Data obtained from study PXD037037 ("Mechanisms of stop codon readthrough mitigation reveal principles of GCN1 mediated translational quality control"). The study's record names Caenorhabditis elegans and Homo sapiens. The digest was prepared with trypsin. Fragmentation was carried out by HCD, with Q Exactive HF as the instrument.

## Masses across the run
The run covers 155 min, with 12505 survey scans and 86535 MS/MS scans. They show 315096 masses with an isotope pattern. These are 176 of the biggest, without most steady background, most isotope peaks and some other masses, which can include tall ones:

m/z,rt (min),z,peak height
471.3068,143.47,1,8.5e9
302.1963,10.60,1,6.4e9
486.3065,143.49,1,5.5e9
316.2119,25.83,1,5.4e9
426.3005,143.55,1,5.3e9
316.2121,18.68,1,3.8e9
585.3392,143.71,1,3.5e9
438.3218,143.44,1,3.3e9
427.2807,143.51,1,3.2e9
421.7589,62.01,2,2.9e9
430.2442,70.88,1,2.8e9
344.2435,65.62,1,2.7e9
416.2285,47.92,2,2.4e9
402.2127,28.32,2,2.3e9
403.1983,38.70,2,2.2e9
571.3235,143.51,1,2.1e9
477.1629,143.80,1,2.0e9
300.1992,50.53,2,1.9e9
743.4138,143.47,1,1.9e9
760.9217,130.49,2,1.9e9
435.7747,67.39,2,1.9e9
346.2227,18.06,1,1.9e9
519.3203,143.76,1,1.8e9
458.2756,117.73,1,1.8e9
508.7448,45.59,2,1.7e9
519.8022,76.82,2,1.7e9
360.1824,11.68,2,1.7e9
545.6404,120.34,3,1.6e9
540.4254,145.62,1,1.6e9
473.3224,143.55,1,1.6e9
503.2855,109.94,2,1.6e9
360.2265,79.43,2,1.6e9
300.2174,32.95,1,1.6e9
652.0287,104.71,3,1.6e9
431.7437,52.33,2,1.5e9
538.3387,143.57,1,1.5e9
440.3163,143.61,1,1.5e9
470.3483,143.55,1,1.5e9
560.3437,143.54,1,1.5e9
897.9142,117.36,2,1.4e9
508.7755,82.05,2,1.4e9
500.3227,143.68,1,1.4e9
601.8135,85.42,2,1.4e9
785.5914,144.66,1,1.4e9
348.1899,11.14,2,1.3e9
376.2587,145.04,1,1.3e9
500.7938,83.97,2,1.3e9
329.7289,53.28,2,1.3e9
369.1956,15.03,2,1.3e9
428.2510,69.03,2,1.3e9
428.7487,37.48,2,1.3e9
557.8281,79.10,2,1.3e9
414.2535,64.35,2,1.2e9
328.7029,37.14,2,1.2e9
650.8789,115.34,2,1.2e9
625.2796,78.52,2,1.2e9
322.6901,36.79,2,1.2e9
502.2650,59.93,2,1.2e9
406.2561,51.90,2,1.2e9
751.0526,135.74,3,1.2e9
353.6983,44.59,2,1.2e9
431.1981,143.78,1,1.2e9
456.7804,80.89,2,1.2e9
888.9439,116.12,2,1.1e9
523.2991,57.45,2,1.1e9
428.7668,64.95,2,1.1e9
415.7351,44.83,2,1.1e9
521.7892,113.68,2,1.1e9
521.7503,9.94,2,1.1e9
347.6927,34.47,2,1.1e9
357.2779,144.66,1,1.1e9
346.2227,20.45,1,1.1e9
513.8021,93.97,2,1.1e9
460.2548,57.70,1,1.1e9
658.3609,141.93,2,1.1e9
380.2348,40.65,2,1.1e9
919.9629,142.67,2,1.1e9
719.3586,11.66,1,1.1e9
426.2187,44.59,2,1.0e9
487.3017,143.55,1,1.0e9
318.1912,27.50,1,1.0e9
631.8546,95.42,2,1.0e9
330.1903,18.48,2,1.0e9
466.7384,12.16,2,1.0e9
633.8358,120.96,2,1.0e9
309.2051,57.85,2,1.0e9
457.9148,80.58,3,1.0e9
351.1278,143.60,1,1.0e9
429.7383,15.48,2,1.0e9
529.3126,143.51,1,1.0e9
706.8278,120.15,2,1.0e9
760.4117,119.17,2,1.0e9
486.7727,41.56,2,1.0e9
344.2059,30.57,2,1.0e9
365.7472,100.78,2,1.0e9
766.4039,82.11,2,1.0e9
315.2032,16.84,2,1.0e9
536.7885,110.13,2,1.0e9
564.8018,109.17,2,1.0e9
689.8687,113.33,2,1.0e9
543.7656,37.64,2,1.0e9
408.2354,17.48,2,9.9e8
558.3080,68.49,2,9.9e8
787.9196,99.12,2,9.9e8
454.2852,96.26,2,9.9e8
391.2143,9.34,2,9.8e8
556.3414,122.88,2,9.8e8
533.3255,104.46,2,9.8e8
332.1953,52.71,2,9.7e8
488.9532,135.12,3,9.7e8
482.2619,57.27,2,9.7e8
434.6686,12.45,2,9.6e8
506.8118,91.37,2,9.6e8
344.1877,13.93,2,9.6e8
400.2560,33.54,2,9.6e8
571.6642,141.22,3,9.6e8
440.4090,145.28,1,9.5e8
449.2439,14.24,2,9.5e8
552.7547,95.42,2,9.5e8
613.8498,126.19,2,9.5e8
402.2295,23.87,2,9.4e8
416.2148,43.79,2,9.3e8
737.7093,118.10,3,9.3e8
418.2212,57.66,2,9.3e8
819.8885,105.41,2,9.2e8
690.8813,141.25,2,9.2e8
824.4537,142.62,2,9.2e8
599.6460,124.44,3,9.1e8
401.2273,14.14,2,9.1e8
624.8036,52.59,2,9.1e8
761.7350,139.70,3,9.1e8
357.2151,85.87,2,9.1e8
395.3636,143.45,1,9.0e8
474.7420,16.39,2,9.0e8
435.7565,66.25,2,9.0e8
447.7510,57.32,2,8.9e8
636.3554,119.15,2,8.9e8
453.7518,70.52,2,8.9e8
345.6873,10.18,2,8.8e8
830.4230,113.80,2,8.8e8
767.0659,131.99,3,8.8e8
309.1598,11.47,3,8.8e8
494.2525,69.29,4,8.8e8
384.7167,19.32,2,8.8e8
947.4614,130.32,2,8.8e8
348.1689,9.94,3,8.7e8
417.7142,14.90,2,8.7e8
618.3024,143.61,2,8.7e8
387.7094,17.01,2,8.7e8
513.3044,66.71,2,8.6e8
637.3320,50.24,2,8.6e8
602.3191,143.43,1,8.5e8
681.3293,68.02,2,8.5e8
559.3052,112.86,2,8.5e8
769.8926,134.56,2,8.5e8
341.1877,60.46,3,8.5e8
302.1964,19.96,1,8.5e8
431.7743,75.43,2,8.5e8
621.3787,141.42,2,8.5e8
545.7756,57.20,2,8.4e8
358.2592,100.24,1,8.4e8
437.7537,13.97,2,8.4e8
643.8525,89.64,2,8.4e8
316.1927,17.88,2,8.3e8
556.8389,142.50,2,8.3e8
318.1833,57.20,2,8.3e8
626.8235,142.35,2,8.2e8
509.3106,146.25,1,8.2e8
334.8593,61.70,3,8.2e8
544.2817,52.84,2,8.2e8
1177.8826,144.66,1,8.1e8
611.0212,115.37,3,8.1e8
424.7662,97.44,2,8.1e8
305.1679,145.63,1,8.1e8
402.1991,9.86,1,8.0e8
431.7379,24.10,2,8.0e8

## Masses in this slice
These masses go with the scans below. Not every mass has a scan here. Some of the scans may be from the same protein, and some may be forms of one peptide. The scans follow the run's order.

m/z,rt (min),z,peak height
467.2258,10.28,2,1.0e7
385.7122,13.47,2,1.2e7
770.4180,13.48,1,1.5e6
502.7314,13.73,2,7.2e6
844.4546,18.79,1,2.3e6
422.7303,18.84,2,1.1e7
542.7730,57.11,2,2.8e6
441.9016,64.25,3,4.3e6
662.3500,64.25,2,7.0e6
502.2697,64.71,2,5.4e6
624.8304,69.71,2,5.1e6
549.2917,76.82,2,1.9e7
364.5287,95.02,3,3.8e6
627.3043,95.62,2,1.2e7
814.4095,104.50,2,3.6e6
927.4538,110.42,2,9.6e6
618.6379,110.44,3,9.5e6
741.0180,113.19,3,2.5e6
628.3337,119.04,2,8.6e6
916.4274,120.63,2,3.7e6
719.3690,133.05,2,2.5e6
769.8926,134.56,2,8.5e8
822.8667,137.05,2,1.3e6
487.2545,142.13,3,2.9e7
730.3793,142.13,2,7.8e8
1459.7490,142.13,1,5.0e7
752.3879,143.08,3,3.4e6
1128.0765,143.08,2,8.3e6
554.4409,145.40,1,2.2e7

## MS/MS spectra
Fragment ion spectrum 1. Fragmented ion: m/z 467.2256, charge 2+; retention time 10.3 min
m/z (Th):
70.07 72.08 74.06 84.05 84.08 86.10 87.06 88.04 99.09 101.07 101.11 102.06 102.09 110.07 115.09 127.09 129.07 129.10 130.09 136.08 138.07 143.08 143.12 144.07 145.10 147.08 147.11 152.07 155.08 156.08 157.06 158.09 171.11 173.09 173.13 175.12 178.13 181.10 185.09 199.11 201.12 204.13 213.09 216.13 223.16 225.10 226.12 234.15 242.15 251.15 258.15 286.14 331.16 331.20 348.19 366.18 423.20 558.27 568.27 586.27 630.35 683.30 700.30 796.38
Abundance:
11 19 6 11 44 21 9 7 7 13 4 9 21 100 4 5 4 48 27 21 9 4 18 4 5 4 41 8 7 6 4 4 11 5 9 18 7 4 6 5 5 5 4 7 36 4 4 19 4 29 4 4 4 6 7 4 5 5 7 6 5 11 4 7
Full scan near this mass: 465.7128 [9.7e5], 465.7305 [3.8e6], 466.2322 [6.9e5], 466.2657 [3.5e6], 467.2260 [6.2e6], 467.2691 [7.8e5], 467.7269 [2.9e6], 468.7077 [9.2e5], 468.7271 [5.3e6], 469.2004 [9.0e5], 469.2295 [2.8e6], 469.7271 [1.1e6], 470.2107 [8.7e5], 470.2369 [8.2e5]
Putative peptide: HLDGYNSK, 0.99
Annotated peaks: Imm-K-NH3 at 84.08, Imm-L/I at 86.10, Imm-N at 87.06, Imm-D at 88.04, Imm-K at 101.11, Imm-H at 110.07, y1-H2O at 129.10, y1-NH3 at 130.09, Imm-Y at 136.08, y1 at 147.11, y2-H2O at 216.13, a2 at 223.16, y2 at 234.15, b2 at 251.15, internal LDG at 286.14, y3-NH3 at 331.16, y3 at 348.19, b3 at 366.18, b4 at 423.20, a5 at 558.27, y5 at 568.27, b5 at 586.27, y6 at 683.30, b6 at 700.30, y7 at 796.38

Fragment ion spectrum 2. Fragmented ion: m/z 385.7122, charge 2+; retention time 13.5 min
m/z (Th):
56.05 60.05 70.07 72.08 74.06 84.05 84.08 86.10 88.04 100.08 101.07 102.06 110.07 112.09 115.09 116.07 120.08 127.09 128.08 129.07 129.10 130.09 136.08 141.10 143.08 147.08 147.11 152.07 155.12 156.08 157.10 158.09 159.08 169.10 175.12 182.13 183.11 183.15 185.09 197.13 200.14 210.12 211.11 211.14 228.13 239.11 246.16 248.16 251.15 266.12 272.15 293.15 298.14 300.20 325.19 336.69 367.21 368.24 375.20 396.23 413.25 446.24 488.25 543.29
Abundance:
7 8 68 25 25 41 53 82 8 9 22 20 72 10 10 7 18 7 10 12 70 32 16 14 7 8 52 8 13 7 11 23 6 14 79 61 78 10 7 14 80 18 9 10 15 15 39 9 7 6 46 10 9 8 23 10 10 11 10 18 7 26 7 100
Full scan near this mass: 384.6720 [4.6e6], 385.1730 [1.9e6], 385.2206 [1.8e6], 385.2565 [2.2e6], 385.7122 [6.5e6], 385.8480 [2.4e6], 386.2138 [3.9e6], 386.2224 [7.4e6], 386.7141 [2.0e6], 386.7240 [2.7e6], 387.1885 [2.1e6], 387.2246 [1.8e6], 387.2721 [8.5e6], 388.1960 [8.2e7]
Putative peptide: QVPAEAR, 0.95
Annotated peaks: Imm-P at 70.07, Imm-V at 72.08, Imm-E-H2O at 84.05, a1 at 101.07, Imm-E at 102.06, Imm-R-NH3 at 112.09, y1-NH3 at 158.09, y1 at 175.12, a2 at 200.14, b2-H2O at 210.12, b2-NH3 at 211.11, b2 at 228.13, y2 at 246.16, y5 2+ at 272.15, internal PAE at 298.14, b3 at 325.19, y3 at 375.20, b4 at 396.23, y4 at 446.24, y5 at 543.29

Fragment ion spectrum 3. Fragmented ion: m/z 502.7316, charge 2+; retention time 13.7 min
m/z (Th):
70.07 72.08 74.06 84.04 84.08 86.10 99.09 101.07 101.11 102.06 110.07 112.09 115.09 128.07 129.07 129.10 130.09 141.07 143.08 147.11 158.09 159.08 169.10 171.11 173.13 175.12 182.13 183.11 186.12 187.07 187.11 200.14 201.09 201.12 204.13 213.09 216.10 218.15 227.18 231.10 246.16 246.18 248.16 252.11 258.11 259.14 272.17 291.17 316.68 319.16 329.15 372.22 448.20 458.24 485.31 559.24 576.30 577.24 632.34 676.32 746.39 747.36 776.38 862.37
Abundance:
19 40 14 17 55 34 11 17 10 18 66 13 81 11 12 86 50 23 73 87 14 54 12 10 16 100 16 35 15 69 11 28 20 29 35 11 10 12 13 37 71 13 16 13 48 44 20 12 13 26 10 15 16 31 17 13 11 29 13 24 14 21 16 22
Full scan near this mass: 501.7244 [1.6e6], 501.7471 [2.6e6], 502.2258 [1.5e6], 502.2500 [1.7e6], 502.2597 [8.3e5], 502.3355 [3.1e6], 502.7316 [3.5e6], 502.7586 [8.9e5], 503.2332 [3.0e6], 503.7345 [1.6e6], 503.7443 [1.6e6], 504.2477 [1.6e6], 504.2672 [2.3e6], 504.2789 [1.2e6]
Putative peptide: AADAVEEDGK, 0.99
Annotated peaks: Imm-V at 72.08, Imm-E-H2O at 84.04, Imm-K-NH3 at 84.08, Imm-K at 101.11, Imm-E at 102.06, a2 at 115.09, y1-H2O at 129.10, y1-NH3 at 130.09, b2 at 143.08, y1 at 147.11, y2-H2O at 186.12, y2-NH3 at 187.11, y2 at 204.13, b3 at 258.11, y3 at 319.16, b4 at 329.15, y4 at 448.20, y5-H2O at 559.24, y5 at 577.24, y6 at 676.32, y7 at 747.36, y8 at 862.37

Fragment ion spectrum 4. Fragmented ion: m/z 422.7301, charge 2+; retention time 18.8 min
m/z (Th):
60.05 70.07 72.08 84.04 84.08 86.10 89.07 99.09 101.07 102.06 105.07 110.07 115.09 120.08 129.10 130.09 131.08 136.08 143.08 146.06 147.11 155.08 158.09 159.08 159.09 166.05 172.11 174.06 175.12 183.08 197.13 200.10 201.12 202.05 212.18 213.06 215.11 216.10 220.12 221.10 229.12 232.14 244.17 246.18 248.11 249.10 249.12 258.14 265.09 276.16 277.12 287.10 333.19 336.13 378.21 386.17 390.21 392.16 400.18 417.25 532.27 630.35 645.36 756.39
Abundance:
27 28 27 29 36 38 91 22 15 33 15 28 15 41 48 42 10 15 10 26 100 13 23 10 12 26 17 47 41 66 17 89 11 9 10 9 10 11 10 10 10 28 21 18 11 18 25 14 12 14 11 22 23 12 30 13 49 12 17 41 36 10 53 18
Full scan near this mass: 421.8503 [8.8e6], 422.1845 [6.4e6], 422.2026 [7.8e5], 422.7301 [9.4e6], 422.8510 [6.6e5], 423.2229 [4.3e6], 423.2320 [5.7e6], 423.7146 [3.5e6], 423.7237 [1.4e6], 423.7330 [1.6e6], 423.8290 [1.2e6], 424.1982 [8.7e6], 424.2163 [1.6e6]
Putative peptide: AQLDGNVK, 0.95
Annotated peaks: Imm-V at 72.08, Imm-Q-NH3 at 84.04, Imm-K-NH3 at 84.08, Imm-L/I at 86.10, Imm-Q at 101.07, y1-H2O at 129.10, y1-NH3 at 130.09, y1 at 147.11, a2 at 172.11, b2-NH3 at 183.08, b2 at 200.10, y2 at 246.18, internal DGN at 287.10, y7-H2O 2+ at 378.21, internal DGNV at 386.17, internal LDGN at 400.18, y4 at 417.25, y5 at 532.27, y6 at 645.36, y7-NH3 at 756.39

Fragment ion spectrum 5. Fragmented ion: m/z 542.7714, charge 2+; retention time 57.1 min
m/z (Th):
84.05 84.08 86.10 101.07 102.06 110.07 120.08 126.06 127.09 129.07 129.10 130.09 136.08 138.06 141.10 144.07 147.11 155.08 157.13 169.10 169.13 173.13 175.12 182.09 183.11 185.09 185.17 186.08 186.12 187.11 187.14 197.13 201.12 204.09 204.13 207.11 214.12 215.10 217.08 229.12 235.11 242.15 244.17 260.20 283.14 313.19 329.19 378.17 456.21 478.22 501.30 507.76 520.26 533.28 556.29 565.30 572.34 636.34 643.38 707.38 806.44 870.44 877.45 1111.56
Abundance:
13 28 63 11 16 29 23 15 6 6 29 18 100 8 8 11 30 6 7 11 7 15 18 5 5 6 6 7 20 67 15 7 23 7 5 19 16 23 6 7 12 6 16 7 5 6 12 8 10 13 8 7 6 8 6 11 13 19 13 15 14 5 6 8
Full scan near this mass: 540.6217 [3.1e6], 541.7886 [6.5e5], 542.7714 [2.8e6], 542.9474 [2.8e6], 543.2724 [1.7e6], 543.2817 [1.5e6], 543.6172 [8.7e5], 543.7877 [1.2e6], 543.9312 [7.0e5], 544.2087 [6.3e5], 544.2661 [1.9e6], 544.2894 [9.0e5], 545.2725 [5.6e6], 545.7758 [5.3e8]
Putative peptide: DVYAAGTM[+15.9949]LK, 0.99
Annotated peaks: Imm-K-NH3 at 84.08, Imm-L/I at 86.10, y1-H2O at 129.10, y1-NH3 at 130.09, Imm-Y at 136.08, y1 at 147.11, a2 at 187.11, b2 at 215.10, y2 at 260.20, b3 at 378.17, y5-CH4SO at 501.30, y5 at 565.30, y6-CH4SO at 572.34, y6 at 636.34, y7-CH4SO at 643.38, y7 at 707.38, y8-CH4SO at 806.44, y8 at 870.44

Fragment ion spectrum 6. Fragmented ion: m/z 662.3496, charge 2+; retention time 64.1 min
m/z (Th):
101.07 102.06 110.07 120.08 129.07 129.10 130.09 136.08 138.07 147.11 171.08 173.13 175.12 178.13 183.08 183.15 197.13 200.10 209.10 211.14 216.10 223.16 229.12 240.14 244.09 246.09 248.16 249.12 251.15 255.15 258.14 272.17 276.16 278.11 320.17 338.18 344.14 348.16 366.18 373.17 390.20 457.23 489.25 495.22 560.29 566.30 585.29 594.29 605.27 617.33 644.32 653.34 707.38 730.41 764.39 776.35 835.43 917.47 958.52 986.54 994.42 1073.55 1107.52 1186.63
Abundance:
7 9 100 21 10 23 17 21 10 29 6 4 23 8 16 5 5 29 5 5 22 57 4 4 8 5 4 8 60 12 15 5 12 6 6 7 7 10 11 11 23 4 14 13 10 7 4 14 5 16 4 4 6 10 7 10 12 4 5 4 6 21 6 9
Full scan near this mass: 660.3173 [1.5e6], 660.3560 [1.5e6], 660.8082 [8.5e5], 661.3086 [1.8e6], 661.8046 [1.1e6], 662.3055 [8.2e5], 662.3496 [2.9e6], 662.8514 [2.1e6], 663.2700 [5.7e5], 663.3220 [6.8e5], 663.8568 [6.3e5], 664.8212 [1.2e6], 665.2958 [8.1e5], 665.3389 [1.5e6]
Putative peptide: HLDEVIGAVNEK, 0.99
Annotated peaks: internal GA-CO at 101.07, Imm-E at 102.06, Imm-H at 110.07, internal GA at 129.07, y1-H2O at 129.10, y1-NH3 at 130.09, y1 at 147.11, internal NE-CO at 216.10, a2 at 223.16, internal LD at 229.12, internal NE at 244.09, b2 at 251.15, y2-H2O at 258.14, y2 at 276.16, a3 at 338.18, internal DEV at 344.14, b3-H2O at 348.16, b3 at 366.18, y3-NH3 at 373.17, y3 at 390.20, b4 at 495.22, b5 at 594.29, y6 at 617.33, precursor-H2O 2+ at 653.34, b6 at 707.38, y7 at 730.41, b7 at 764.39, b8 at 835.43, y9 at 958.52, y10 at 1073.55, y11 at 1186.63

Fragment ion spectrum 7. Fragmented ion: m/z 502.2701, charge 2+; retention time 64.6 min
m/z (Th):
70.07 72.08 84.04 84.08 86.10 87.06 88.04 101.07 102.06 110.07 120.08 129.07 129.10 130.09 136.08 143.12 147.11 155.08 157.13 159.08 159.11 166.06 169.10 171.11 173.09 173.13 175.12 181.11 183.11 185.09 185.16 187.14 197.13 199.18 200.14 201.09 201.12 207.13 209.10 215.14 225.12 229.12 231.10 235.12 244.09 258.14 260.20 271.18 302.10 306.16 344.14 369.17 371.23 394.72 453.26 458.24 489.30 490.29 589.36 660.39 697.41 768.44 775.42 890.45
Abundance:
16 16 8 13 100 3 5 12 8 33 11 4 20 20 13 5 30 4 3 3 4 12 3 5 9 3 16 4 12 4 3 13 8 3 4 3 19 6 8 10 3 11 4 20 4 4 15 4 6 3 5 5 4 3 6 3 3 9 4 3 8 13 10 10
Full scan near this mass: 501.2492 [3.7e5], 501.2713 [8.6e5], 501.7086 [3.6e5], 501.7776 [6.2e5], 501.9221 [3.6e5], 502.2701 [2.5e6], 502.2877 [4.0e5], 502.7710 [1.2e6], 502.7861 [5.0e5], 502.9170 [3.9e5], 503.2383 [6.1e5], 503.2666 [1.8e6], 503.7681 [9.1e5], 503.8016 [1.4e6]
Putative peptide: IDGTIDEIK, 0.55
Annotated peaks: Imm-E-H2O at 84.04, Imm-K-NH3 at 84.08, Imm-L/I at 86.10, Imm-D at 88.04, Imm-E at 102.06, y1-H2O at 129.10, y1-NH3 at 130.09, y1 at 147.11, a2 at 201.12, b2 at 229.12, a3 at 258.14, y2 at 260.20, b4-H2O at 369.17, y3-H2O at 371.23, y7 at 775.42, y8 at 890.45

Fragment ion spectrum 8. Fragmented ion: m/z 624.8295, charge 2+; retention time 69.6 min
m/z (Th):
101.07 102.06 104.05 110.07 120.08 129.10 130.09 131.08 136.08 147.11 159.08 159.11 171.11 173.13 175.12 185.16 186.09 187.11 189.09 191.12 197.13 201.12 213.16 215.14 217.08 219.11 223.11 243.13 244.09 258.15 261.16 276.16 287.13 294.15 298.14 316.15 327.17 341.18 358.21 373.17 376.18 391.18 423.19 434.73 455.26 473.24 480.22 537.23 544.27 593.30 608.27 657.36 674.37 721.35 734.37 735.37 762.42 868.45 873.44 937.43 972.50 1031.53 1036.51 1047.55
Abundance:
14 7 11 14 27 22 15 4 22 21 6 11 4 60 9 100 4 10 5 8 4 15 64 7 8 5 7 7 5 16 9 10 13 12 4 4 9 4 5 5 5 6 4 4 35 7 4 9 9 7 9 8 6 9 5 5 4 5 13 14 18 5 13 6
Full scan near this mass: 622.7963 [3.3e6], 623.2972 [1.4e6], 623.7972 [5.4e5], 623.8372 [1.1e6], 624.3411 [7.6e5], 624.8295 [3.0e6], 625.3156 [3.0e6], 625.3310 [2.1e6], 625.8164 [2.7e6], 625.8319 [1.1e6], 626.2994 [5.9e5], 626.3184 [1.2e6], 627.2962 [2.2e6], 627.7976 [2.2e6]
Putative peptide: VIVSELANEM[+15.9949]K, 0.99
Annotated peaks: Imm-E at 102.06, Imm-M at 104.05, y1-H2O at 129.10, y1-NH3 at 130.09, y1 at 147.11, a2 at 185.16, b2 at 213.16, y2 at 294.15, internal VSE-H2O at 298.14, internal VSE at 316.15, y3 at 423.19, y4-CH4SO at 473.24, y4 at 537.23, y5-CH4SO at 544.27, y5 at 608.27, y6 at 721.35, y8-CH4SO at 873.44, y8 at 937.43, y9-CH4SO at 972.50, y9 at 1036.51

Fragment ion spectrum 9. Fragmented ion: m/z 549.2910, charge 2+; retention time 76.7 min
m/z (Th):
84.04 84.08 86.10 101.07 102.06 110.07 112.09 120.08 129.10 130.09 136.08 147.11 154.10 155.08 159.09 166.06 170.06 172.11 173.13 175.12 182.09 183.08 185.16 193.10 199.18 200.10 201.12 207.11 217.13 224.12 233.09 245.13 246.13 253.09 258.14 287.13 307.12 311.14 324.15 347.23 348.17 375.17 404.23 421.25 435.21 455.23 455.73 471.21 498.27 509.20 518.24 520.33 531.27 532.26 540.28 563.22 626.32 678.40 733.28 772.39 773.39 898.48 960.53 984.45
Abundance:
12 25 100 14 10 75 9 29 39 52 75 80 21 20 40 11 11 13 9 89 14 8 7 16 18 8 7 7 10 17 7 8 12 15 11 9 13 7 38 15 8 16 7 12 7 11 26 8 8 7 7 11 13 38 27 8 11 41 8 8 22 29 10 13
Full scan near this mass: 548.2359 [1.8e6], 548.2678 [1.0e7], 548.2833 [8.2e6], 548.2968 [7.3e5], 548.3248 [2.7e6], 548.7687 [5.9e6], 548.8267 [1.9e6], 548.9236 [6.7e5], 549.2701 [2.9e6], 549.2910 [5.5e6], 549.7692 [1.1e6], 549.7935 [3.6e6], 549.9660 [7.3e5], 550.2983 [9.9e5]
Putative peptide: QAGYSAVFVR, 0.99
Annotated peaks: Imm-Q-NH3 at 84.04, a1 at 101.07, Imm-R-NH3 at 112.09, Imm-F at 120.08, Imm-Y at 136.08, a2 at 172.11, y1 at 175.12, b2-H2O at 182.09, b2-NH3 at 183.08, b2 at 200.10, internal SAV at 258.14, y3-NH3 at 404.23, y3 at 421.25, y4 at 520.33, precursor-H2O 2+ at 540.28, y6 at 678.40, y8 at 898.48

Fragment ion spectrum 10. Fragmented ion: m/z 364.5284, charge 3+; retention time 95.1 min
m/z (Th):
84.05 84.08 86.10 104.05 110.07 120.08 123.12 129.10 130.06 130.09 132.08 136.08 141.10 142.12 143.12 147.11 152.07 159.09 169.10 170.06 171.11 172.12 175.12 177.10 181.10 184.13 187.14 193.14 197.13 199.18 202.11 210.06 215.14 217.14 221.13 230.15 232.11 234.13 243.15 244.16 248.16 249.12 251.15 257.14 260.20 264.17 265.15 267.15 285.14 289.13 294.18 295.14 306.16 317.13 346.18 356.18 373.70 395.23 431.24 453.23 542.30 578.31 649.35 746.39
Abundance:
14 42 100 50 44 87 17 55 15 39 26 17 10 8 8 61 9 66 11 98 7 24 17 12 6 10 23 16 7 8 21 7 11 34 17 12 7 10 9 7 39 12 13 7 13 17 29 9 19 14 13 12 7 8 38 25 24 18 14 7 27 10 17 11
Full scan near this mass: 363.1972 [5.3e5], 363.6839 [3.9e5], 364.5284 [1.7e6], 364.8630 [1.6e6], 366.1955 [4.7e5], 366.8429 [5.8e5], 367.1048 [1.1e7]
Putative peptide: MLTPAFHFK, 0.90
Annotated peaks: Imm-K-NH3 at 84.08, Imm-L/I at 86.10, Imm-M at 104.05, Imm-H at 110.07, Imm-F at 120.08, y1-H2O at 129.10, y1-NH3 at 130.09, y1 at 147.11, a2 at 217.14, y2 at 294.18, b3 at 346.18, y6 2+ at 373.70, y3 at 431.24, y4 at 578.31, y5 at 649.35, y6 at 746.39

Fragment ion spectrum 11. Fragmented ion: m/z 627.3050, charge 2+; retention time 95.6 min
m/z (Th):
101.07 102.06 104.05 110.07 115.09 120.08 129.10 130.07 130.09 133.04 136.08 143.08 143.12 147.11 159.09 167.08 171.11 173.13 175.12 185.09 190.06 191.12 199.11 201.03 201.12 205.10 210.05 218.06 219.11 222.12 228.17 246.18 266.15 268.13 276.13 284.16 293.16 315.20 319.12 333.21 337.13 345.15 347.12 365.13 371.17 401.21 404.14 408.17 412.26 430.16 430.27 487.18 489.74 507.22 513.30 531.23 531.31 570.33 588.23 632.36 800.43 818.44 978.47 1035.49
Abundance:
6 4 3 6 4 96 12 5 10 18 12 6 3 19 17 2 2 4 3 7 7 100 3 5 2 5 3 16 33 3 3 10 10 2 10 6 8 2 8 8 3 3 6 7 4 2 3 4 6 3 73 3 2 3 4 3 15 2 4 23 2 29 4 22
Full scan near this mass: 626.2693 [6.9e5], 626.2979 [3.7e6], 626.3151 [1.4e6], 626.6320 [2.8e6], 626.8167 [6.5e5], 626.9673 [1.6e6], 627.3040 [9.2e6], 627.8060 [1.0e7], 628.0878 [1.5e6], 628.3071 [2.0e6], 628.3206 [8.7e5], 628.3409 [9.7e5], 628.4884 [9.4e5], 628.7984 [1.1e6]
Putative peptide: AFGC[+57.0215]WTTPSVK, 0.99
Annotated peaks: Imm-F at 120.08, y1-H2O at 129.10, y1-NH3 at 130.09, Imm-C(cam) at 133.04, y1 at 147.11, Imm-W at 159.09, internal PS-H2O at 167.08, internal TP-CO at 171.11, internal PS at 185.09, internal GC[+57.0215]-CO at 190.06, a2 at 191.12, internal TP at 199.11, internal FG at 205.10, internal GC[+57.0215] at 218.06, b2 at 219.11, y2-H2O at 228.17, y2 at 246.18, internal PSV-H2O at 266.15, b3 at 276.13, internal PSV at 284.16, y3-H2O at 315.20, internal C[+57.0215]W-CO at 319.12, y3 at 333.21, internal C[+57.0215]W at 347.12, internal FGC[+57.0215] at 365.13, y7-NH3 2+ at 401.21, internal GC[+57.0215]W at 404.14, y4-H2O at 412.26, y4 at 430.27, y8 2+ at 489.74, y5-H2O at 513.30, y5 at 531.31, y6 at 632.36, y7-H2O at 800.43, y7 at 818.44, y8 at 978.47, y9 at 1035.49

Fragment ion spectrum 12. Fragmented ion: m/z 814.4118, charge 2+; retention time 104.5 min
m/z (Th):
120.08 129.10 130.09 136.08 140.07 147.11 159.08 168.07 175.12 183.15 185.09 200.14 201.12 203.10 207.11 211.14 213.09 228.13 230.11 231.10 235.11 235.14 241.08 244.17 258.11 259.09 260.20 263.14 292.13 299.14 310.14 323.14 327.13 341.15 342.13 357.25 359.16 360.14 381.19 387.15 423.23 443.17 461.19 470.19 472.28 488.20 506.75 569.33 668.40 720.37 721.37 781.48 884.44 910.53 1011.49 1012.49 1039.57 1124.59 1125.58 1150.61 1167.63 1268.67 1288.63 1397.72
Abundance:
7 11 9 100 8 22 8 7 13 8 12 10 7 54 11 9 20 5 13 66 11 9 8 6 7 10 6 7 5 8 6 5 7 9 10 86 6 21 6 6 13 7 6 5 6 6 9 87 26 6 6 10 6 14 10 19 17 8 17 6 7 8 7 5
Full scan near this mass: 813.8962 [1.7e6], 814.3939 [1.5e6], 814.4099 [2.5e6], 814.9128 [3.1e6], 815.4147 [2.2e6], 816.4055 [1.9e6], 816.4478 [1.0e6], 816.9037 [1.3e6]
Putative peptide: TEETQEEIVPDPLK, 0.99
Annotated peaks: y1-H2O at 129.10, y1-NH3 at 130.09, y1 at 147.11, internal PL-CO at 183.15, a2 at 203.10, internal PL at 211.14, b2-H2O at 213.09, internal TQ at 230.11, b2 at 231.10, internal EE-H2O at 241.08, internal QE at 258.11, internal EE at 259.09, y2 at 260.20, internal PDP at 310.14, internal ETQ-H2O at 341.15, b3-H2O at 342.13, y3 at 357.25, internal ETQ at 359.16, b3 at 360.14, internal QEE at 387.15, b4-H2O at 443.17, b4 at 461.19, y4 at 472.28, internal EETQ at 488.20, y5 at 569.33, y6 at 668.40, y7 at 781.48, y8 at 910.53, y9 at 1039.57, y10-NH3 at 1150.61, y10 at 1167.63, y11 at 1268.67, y12 at 1397.72

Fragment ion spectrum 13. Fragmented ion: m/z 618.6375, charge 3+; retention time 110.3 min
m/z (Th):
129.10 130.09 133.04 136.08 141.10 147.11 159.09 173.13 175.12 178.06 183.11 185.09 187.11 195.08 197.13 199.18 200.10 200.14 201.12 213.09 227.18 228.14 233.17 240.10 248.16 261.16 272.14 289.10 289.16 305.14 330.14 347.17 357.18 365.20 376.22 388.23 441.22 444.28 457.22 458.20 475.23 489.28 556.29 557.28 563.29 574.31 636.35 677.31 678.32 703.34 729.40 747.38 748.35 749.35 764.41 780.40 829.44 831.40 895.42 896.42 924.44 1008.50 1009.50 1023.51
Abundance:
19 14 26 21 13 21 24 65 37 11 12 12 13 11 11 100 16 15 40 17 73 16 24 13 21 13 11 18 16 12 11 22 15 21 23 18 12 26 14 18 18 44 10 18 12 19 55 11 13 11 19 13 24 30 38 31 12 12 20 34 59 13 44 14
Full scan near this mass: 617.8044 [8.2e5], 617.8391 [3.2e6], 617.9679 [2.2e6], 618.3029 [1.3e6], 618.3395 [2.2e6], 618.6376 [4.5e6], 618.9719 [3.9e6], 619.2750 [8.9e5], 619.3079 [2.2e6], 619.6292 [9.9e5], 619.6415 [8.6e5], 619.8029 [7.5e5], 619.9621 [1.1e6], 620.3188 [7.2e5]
Putative peptide: QFAQVEQVC[+57.0215]QFTVNR, 0.99
Annotated peaks: Imm-C(cam) at 133.04, y1 at 175.12, y2-NH3 at 272.14, y2 at 289.16, b3-NH3 at 330.14, b3 at 347.17, internal QVE at 357.18, y3 at 388.23, b4-H2O at 457.22, b4-NH3 at 458.20, b4 at 475.23, y4 at 489.28, b5-H2O at 556.29, b5-NH3 at 557.28, y5 at 636.35, b6 at 703.34, y6-NH3 at 747.38, y6 at 764.41, b7 at 831.40, y7 at 924.44, y8 at 1023.51
Further peaks fit a co-eluting peptide: LILFADADGATK (2+), giving y1 at 147.11, b2 at 227.18, y2 at 248.16, y4 at 376.22, y7 at 677.31, y8 at 748.35, y9 at 895.42, y10 at 1008.50

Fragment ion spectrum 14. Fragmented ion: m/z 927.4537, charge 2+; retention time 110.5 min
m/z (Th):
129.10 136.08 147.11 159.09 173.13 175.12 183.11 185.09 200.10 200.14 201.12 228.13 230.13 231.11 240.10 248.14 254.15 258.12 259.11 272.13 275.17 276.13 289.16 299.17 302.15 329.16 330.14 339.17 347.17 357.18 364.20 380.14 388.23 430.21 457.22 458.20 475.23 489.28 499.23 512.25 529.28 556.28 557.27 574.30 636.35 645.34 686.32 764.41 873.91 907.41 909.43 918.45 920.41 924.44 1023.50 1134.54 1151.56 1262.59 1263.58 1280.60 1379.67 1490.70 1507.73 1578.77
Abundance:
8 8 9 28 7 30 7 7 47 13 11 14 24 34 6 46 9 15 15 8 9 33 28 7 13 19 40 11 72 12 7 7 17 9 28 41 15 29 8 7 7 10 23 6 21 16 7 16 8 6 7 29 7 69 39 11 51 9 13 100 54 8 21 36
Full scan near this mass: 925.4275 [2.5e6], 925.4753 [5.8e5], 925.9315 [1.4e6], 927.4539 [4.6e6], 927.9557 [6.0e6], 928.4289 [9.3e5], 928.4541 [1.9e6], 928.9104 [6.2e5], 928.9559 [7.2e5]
Same neutral mass as scan 13, at another charge and at about the same time. Shared peaks include that scan's y1, y2, y3, y4, y5, y6, y7 and y8.
Putative peptide: QFAQVEQVC[+57.0215]QFTVNR, 0.99
Annotated peaks: internal TV-CO at 173.13, y1 at 175.12, internal TV-H2O at 183.11, internal AQ at 200.10, internal QV-CO at 200.14, internal TV at 201.12, internal QV at 228.13, a2 at 248.14, b2-H2O at 258.12, b2-NH3 at 259.11, y2-NH3 at 272.13, b2 at 276.13, y2 at 289.16, internal AQV at 299.17, b3-H2O at 329.16, b3-NH3 at 330.14, internal QVE-H2O at 339.17, b3 at 347.17, internal QVE at 357.18, y3 at 388.23, b4-H2O at 457.22, b4-NH3 at 458.20, b4 at 475.23, y4 at 489.28, y8 2+ at 512.25, b5-H2O at 556.28, b5-NH3 at 557.27, b5 at 574.30, y5 at 636.35, y6 at 764.41, y7-NH3 at 907.41, precursor-H2O 2+ at 918.45, y7 at 924.44, y8 at 1023.50, y9-NH3 at 1134.54, y9 at 1151.56, y10-H2O at 1262.59, y10-NH3 at 1263.58, y10 at 1280.60, y11 at 1379.67, y12-NH3 at 1490.70, y12 at 1507.73, y13 at 1578.77

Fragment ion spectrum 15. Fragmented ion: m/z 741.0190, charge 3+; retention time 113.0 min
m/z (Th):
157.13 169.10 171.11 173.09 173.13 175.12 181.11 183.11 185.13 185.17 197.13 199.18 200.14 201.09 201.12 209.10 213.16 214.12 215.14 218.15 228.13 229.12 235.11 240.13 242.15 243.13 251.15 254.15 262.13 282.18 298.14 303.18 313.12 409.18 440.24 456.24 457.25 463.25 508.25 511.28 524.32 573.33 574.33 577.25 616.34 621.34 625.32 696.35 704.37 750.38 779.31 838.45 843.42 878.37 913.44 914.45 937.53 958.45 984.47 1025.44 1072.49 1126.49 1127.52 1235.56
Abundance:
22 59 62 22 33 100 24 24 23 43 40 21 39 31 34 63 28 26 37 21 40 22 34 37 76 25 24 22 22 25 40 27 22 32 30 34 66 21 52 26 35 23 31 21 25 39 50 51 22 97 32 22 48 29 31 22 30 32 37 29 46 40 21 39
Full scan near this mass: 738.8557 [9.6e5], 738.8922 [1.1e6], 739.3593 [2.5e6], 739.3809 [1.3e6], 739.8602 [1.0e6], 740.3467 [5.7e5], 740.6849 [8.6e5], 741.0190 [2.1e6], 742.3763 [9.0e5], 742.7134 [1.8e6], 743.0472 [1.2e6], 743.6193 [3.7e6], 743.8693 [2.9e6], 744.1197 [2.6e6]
Putative peptide: HAAEVLEYAYNDFANAHQR picked at isotope +2, 0.99
Annotated peaks: y1 at 175.12, a2 at 181.11, b2 at 209.10, b3-H2O at 262.13, y2 at 303.18, b4 at 409.18, y3 at 440.24, b5 at 508.25, y4 at 511.28, b6 at 621.34, y5 at 625.32, y6 at 696.35, b7 at 750.38, y7 at 843.42, b8 at 913.44, y8 at 958.45, b9 at 984.47, y9 at 1072.49, y10 at 1235.56

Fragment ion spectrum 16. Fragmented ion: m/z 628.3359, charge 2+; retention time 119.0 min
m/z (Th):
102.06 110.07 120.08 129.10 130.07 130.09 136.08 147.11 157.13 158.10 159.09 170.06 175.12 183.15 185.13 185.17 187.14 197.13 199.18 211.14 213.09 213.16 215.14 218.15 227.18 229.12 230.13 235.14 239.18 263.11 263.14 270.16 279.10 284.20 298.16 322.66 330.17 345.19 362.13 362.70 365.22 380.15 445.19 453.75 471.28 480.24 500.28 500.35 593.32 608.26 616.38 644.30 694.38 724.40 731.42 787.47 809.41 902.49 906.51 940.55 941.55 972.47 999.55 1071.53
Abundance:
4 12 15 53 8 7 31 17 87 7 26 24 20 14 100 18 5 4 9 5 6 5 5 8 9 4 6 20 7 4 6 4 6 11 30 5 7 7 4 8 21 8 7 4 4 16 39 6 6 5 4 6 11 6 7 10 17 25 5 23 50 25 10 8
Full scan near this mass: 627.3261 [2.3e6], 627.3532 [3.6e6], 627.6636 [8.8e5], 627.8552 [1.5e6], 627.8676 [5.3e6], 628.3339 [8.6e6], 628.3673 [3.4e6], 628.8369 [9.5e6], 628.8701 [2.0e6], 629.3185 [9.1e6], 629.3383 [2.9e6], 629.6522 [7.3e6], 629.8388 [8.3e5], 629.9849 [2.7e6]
Putative peptide: ALVYDTIDFAK, 0.99
Annotated peaks: Imm-F at 120.08, y1-H2O at 129.10, y1-NH3 at 130.09, Imm-Y at 136.08, y1 at 147.11, a2 at 157.13, b2 at 185.13, y2 at 218.15, b3 at 284.20, internal DTI at 330.17, internal YDT-H2O at 362.13, y3 at 365.22, internal YDT at 380.15, internal DTID at 445.19, y4 at 480.24, y5 at 593.32, y6 at 694.38, y7 at 809.41, y8 at 972.47, y9 at 1071.53

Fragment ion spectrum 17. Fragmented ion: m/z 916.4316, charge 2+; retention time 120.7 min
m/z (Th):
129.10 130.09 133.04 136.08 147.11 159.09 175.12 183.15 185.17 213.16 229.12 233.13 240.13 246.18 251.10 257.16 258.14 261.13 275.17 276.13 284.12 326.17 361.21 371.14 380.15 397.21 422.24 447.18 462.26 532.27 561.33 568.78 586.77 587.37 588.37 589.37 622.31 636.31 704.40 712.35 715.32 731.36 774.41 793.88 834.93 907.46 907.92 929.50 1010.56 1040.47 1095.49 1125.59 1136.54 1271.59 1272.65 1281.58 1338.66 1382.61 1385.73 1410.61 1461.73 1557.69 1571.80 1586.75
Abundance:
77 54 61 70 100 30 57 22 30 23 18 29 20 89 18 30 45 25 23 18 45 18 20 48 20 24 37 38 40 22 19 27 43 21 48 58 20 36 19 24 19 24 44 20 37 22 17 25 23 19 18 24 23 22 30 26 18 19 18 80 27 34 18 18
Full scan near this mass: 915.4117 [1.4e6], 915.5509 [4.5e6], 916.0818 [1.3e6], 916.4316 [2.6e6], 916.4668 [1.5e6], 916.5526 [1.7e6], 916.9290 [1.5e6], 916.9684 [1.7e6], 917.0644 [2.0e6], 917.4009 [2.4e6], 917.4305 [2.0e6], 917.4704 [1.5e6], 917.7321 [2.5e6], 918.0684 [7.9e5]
Putative peptide: [-17.0265]-QVC[+57.0215]PLDNREWEFQK, 0.99
Annotated peaks: y1-H2O at 129.10, y1-NH3 at 130.09, Imm-C(cam) at 133.04, y1 at 147.11, Imm-W at 159.09, y2-H2O at 257.16, y2-NH3 at 258.14, y2 at 275.17, internal PLD at 326.17, b3 at 371.14, y3 at 422.24, y8 2+ at 568.78, y11 2+ at 731.36, precursor-NH3 2+ at 907.92, b9 at 1095.49, y8 at 1136.54, b10 at 1281.58, b11 at 1410.61, y11 at 1461.73, b12 at 1557.69

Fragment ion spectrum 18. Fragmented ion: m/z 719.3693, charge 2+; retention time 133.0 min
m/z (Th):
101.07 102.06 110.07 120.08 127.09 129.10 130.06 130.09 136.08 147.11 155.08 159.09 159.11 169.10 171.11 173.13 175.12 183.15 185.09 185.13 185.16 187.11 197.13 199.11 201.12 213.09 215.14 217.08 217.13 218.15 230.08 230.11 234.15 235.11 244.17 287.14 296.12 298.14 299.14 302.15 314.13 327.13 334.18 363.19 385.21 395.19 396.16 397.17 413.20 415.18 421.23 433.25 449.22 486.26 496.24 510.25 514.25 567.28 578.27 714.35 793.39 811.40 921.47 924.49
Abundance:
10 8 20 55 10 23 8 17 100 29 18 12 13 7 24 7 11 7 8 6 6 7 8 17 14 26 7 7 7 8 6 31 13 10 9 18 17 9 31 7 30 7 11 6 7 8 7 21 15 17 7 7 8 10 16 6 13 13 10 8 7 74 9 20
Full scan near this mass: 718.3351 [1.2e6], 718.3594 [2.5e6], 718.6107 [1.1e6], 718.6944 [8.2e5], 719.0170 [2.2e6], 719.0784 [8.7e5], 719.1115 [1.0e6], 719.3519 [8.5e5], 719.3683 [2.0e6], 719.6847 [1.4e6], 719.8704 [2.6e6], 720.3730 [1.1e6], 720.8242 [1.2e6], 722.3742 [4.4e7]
Putative peptide: TPDTVIPFGFESK, 0.99
Annotated peaks: Imm-E at 102.06, Imm-F at 120.08, y1-H2O at 129.10, y1-NH3 at 130.09, y1 at 147.11, a2 at 171.11, internal TV-CO at 173.13, internal PD-CO at 185.09, b2 at 199.11, internal TV at 201.12, internal PD at 213.09, internal DT at 217.08, y2 at 234.15, b3-H2O at 296.12, internal PFG at 302.15, b3 at 314.13, y3 at 363.19, b4-H2O at 397.17, internal PDTV at 413.20, b4 at 415.18, internal PFGF at 449.22, a5 at 486.26, b5-H2O at 496.24, y4 at 510.25, b5 at 514.25, y5 at 567.28, y6 at 714.35, y7-H2O at 793.39, y7 at 811.40, y8 at 924.49

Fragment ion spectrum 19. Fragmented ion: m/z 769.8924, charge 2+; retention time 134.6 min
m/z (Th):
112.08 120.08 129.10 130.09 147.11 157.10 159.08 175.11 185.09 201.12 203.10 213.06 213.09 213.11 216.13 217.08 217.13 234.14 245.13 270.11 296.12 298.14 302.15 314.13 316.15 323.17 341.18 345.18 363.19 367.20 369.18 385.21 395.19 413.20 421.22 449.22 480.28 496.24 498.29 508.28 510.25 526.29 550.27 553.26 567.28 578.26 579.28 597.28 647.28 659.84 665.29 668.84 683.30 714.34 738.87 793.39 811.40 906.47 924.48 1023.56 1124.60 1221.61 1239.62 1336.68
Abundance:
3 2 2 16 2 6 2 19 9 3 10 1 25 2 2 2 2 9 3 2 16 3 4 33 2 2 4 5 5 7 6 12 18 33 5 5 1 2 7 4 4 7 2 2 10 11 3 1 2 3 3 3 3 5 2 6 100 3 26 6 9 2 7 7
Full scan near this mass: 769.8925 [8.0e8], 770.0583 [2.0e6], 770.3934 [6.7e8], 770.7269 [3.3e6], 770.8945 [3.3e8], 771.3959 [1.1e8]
Relative to scan 18, this peptide measures about 101.05 Da heavier. Shared peaks include scan 18's y1, y2, y3, y4, y5, y6, y7 and y8.
Putative peptide: TTPDTVIPFGFESK, 0.99
Annotated peaks: Imm-F at 120.08, y1-H2O at 129.10, y1-NH3 at 130.09, y1 at 147.11, a2 at 175.11, b2-H2O at 185.09, internal TV at 201.12, b2 at 203.10, internal PD at 213.09, y2-H2O at 216.13, internal DT at 217.08, internal PF-CO at 217.13, y2 at 234.14, internal PF at 245.13, internal TPD-H2O at 296.12, internal DTV-H2O at 298.14, internal PFG at 302.15, internal TPD at 314.13, internal DTV at 316.15, y3-H2O at 345.18, y3 at 363.19, internal PDTV at 413.20, internal PFGF at 449.22, y4 at 510.25, internal PDTVI at 526.29, y5 at 567.28, internal PFGFE at 578.26, b6-H2O at 597.28, y12-H2O 2+ at 659.84, internal PFGFES at 665.29, y12 2+ at 668.84, y6 at 714.34, y7-H2O at 793.39, y7 at 811.40, y8-H2O at 906.47, y8 at 924.48, y9 at 1023.56, y10 at 1124.60, y11-H2O at 1221.61, y11 at 1239.62, y12 at 1336.68

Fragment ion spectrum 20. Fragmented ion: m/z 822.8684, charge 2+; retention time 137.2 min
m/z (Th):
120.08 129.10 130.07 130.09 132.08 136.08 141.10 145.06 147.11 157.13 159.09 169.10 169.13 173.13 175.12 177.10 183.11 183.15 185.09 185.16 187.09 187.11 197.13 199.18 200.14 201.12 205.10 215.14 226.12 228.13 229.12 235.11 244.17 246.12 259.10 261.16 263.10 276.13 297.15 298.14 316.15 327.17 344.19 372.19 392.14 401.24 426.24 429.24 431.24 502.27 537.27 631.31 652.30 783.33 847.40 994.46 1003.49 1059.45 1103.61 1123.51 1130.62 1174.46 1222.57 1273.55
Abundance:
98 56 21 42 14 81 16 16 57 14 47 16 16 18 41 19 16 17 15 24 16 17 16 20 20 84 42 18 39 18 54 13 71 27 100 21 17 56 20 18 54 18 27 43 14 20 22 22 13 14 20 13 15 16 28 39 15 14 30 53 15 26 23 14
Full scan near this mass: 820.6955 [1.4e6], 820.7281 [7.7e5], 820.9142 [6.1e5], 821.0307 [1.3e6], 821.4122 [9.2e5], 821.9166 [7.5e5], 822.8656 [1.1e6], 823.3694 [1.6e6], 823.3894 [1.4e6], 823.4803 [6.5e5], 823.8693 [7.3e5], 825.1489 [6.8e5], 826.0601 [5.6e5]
Putative peptide: SGNLVDFEMDFENK, 0.99
Annotated peaks: Imm-F at 120.08, y1-H2O at 129.10, y1-NH3 at 130.09, b2 at 145.06, y1 at 147.11, b3 at 259.10, y2 at 261.16, a4 at 344.19, b4 at 372.19, y4 at 537.27, y5 at 652.30, y6 at 783.33, y8 at 1059.45, y10 at 1273.55

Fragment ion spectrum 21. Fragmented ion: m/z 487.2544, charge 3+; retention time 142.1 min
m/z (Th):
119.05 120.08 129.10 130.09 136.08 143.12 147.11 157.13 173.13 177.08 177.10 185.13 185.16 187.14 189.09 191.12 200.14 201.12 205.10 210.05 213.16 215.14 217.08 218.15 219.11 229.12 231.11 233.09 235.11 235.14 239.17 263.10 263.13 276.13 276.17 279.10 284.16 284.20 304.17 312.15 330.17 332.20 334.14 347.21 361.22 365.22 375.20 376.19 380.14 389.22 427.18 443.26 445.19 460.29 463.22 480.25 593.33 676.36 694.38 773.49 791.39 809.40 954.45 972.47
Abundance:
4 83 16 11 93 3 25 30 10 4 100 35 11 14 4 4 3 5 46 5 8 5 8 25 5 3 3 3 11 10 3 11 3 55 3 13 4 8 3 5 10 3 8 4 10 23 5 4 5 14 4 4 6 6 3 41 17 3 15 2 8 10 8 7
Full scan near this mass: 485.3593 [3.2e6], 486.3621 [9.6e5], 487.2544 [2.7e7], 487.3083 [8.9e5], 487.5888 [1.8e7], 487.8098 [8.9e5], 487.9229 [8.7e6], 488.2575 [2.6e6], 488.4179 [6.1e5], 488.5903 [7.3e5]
Against scan 16, this peptide measures about 204.08 Da heavier. Recurring here: that scan's y1, y2, y3, y4, y5, y6, y7 and y8. Moved by the same mass: that scan's b2 to 389.22 (b4 here).
Putative peptide: GFALVYDTIDFAK, 0.99
Annotated peaks: Imm-F at 120.08, y1-H2O at 129.10, y1-NH3 at 130.09, Imm-Y at 136.08, y1 at 147.11, internal AL-CO at 157.13, a2 at 177.10, internal AL at 185.13, internal LV-CO at 185.16, internal TI-CO at 187.14, internal DT-CO at 189.09, internal FA-CO at 191.12, y2-H2O at 200.14, y2-NH3 at 201.12, b2 at 205.10, internal LV at 213.16, internal TI at 215.14, internal DT at 217.08, y2 at 218.15, internal FA at 219.11, internal ID at 229.12, internal DF-CO at 235.11, internal DF at 263.10, b3 at 276.13, internal YD at 279.10, internal ALV at 284.20, internal DTI-H2O at 312.15, internal DTI at 330.17, internal FAL at 332.20, internal DFA at 334.14, y3-H2O at 347.21, a4 at 361.22, y3 at 365.22, internal IDF at 376.19, internal YDT at 380.14, b4 at 389.22, internal DTID at 445.19, y4-NH3 at 463.22, y4 at 480.25, y5 at 593.33, y6-H2O at 676.36, y6 at 694.38, y7-H2O at 791.39, y7 at 809.40, y8-H2O at 954.45, y8 at 972.47

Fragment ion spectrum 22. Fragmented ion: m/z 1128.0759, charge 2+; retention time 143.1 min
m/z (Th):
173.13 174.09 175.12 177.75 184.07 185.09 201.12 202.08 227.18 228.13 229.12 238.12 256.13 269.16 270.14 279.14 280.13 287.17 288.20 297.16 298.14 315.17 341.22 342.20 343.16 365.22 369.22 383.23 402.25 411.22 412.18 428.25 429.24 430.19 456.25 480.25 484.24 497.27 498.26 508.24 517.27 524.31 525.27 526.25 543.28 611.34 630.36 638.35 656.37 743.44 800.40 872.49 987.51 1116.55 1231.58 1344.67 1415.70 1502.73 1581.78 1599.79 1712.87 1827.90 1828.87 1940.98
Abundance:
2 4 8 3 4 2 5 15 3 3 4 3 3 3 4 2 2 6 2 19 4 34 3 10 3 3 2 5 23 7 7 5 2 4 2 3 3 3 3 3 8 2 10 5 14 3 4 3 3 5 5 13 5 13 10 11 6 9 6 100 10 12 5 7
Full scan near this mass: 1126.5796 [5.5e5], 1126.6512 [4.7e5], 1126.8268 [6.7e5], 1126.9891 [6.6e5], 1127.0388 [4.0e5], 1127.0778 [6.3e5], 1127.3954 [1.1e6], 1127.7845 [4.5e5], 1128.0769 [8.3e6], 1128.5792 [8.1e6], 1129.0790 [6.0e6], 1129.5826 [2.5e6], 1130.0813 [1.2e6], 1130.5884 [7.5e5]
Putative peptide: NSILDLPSALDEDELIDNIR, 0.99
Annotated peaks: internal SI-CO at 173.13, a2 at 174.09, y1 at 175.12, b2-H2O at 184.07, internal PS at 185.09, internal SI at 201.12, b2 at 202.08, internal IL at 227.18, internal NI at 228.13, internal LD at 229.12, internal PSA-H2O at 238.12, internal PSA at 256.13, a3 at 287.17, y2 at 288.20, b3-H2O at 297.16, b3-NH3 at 298.14, b3 at 315.17, internal ILD at 342.20, internal IDN at 343.16, y3 at 402.25, b4-NH3 at 411.22, b4 at 428.25, internal PSALD at 484.24, y4 at 517.27, b5-H2O at 525.27, b5-NH3 at 526.25, b5 at 543.28, y5 at 630.36, b6-H2O at 638.35, b6 at 656.37, y6 at 743.44, y14 2+ at 800.40, y7 at 872.49, y8 at 987.51, y9 at 1116.55, y10 at 1231.58, y11 at 1344.67, y12 at 1415.70, y13 at 1502.73, y14-H2O at 1581.78, y14 at 1599.79, y15 at 1712.87, y16 at 1827.90, y17 at 1940.98

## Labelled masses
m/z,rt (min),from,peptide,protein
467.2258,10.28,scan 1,HLDGYNSK,puf-12
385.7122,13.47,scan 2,QVPAEAR,puf-12
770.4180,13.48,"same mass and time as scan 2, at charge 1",QVPAEAR,puf-12
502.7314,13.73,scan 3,AADAVEEDGK,lys-8
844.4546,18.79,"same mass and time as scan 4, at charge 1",AQLDGNVK,puf-12
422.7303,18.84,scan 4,AQLDGNVK,puf-12
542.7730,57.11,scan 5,DVYAAGTM[+15.9949]LK,lys-8
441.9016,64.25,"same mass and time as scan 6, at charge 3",HLDEVIGAVNEK,puf-12
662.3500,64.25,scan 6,HLDEVIGAVNEK,puf-12
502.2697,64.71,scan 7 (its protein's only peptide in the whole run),IDGTIDEIK (uncertain),"C06E4.8, if the peptide is right (rests on one peptide)"
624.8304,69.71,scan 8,VIVSELANEM[+15.9949]K,puf-12
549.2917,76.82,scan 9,QAGYSAVFVR,lys-8
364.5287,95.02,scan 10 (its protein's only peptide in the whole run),MLTPAFHFK,cyp-37b1 (rests on one peptide)
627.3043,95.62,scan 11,AFGC[+57.0215]WTTPSVK,lys-8
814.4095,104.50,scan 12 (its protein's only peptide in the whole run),TEETQEEIVPDPLK,C42C1.8 (rests on one peptide)
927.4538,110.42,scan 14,QFAQVEQVC[+57.0215]QFTVNR,lys-8
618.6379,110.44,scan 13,QFAQVEQVC[+57.0215]QFTVNR,lys-8
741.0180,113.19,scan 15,HAAEVLEYAYNDFANAHQR picked at isotope +2,puf-12
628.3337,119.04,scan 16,ALVYDTIDFAK,rps-24
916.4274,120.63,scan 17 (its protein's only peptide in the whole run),[-17.0265]-QVC[+57.0215]PLDNREWEFQK,rbx-1 (or a close relative) (rests on one peptide)
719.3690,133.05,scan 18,TPDTVIPFGFESK,rps-24
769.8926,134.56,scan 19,TTPDTVIPFGFESK,rps-24
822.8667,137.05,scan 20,SGNLVDFEMDFENK,F44E2.9
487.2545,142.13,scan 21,GFALVYDTIDFAK,rps-24
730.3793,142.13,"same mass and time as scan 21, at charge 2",GFALVYDTIDFAK,rps-24
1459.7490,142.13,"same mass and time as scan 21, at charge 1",GFALVYDTIDFAK,rps-24
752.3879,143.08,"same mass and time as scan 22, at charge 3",NSILDLPSALDEDELIDNIR,nra-2
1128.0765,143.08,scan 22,NSILDLPSALDEDELIDNIR,nra-2
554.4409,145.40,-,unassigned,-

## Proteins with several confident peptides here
- Scans 1, 2, 4, 6, 8 and 15: 6 peptides of Pumilio domain-containing protein 12 (puf-12, Q09622). These scans cover residues 362-380, 420-431, 531-541, 638-644, 744-751 and 758-765 of its 766 residues.
- Scans 3, 5, 9, 11, 13 and 14: 5 peptides of LYSozyme (lys-8, Q09975). These scans cover residues 75-84 and 230-275 of its 286 residues.
- Scans 16, 18, 19 and 21: 4 peptides of Small ribosomal subunit protein eS24 (rps-24, Q1XFY9). These scans cover residues 50-63 and 71-83 of its 131 residues.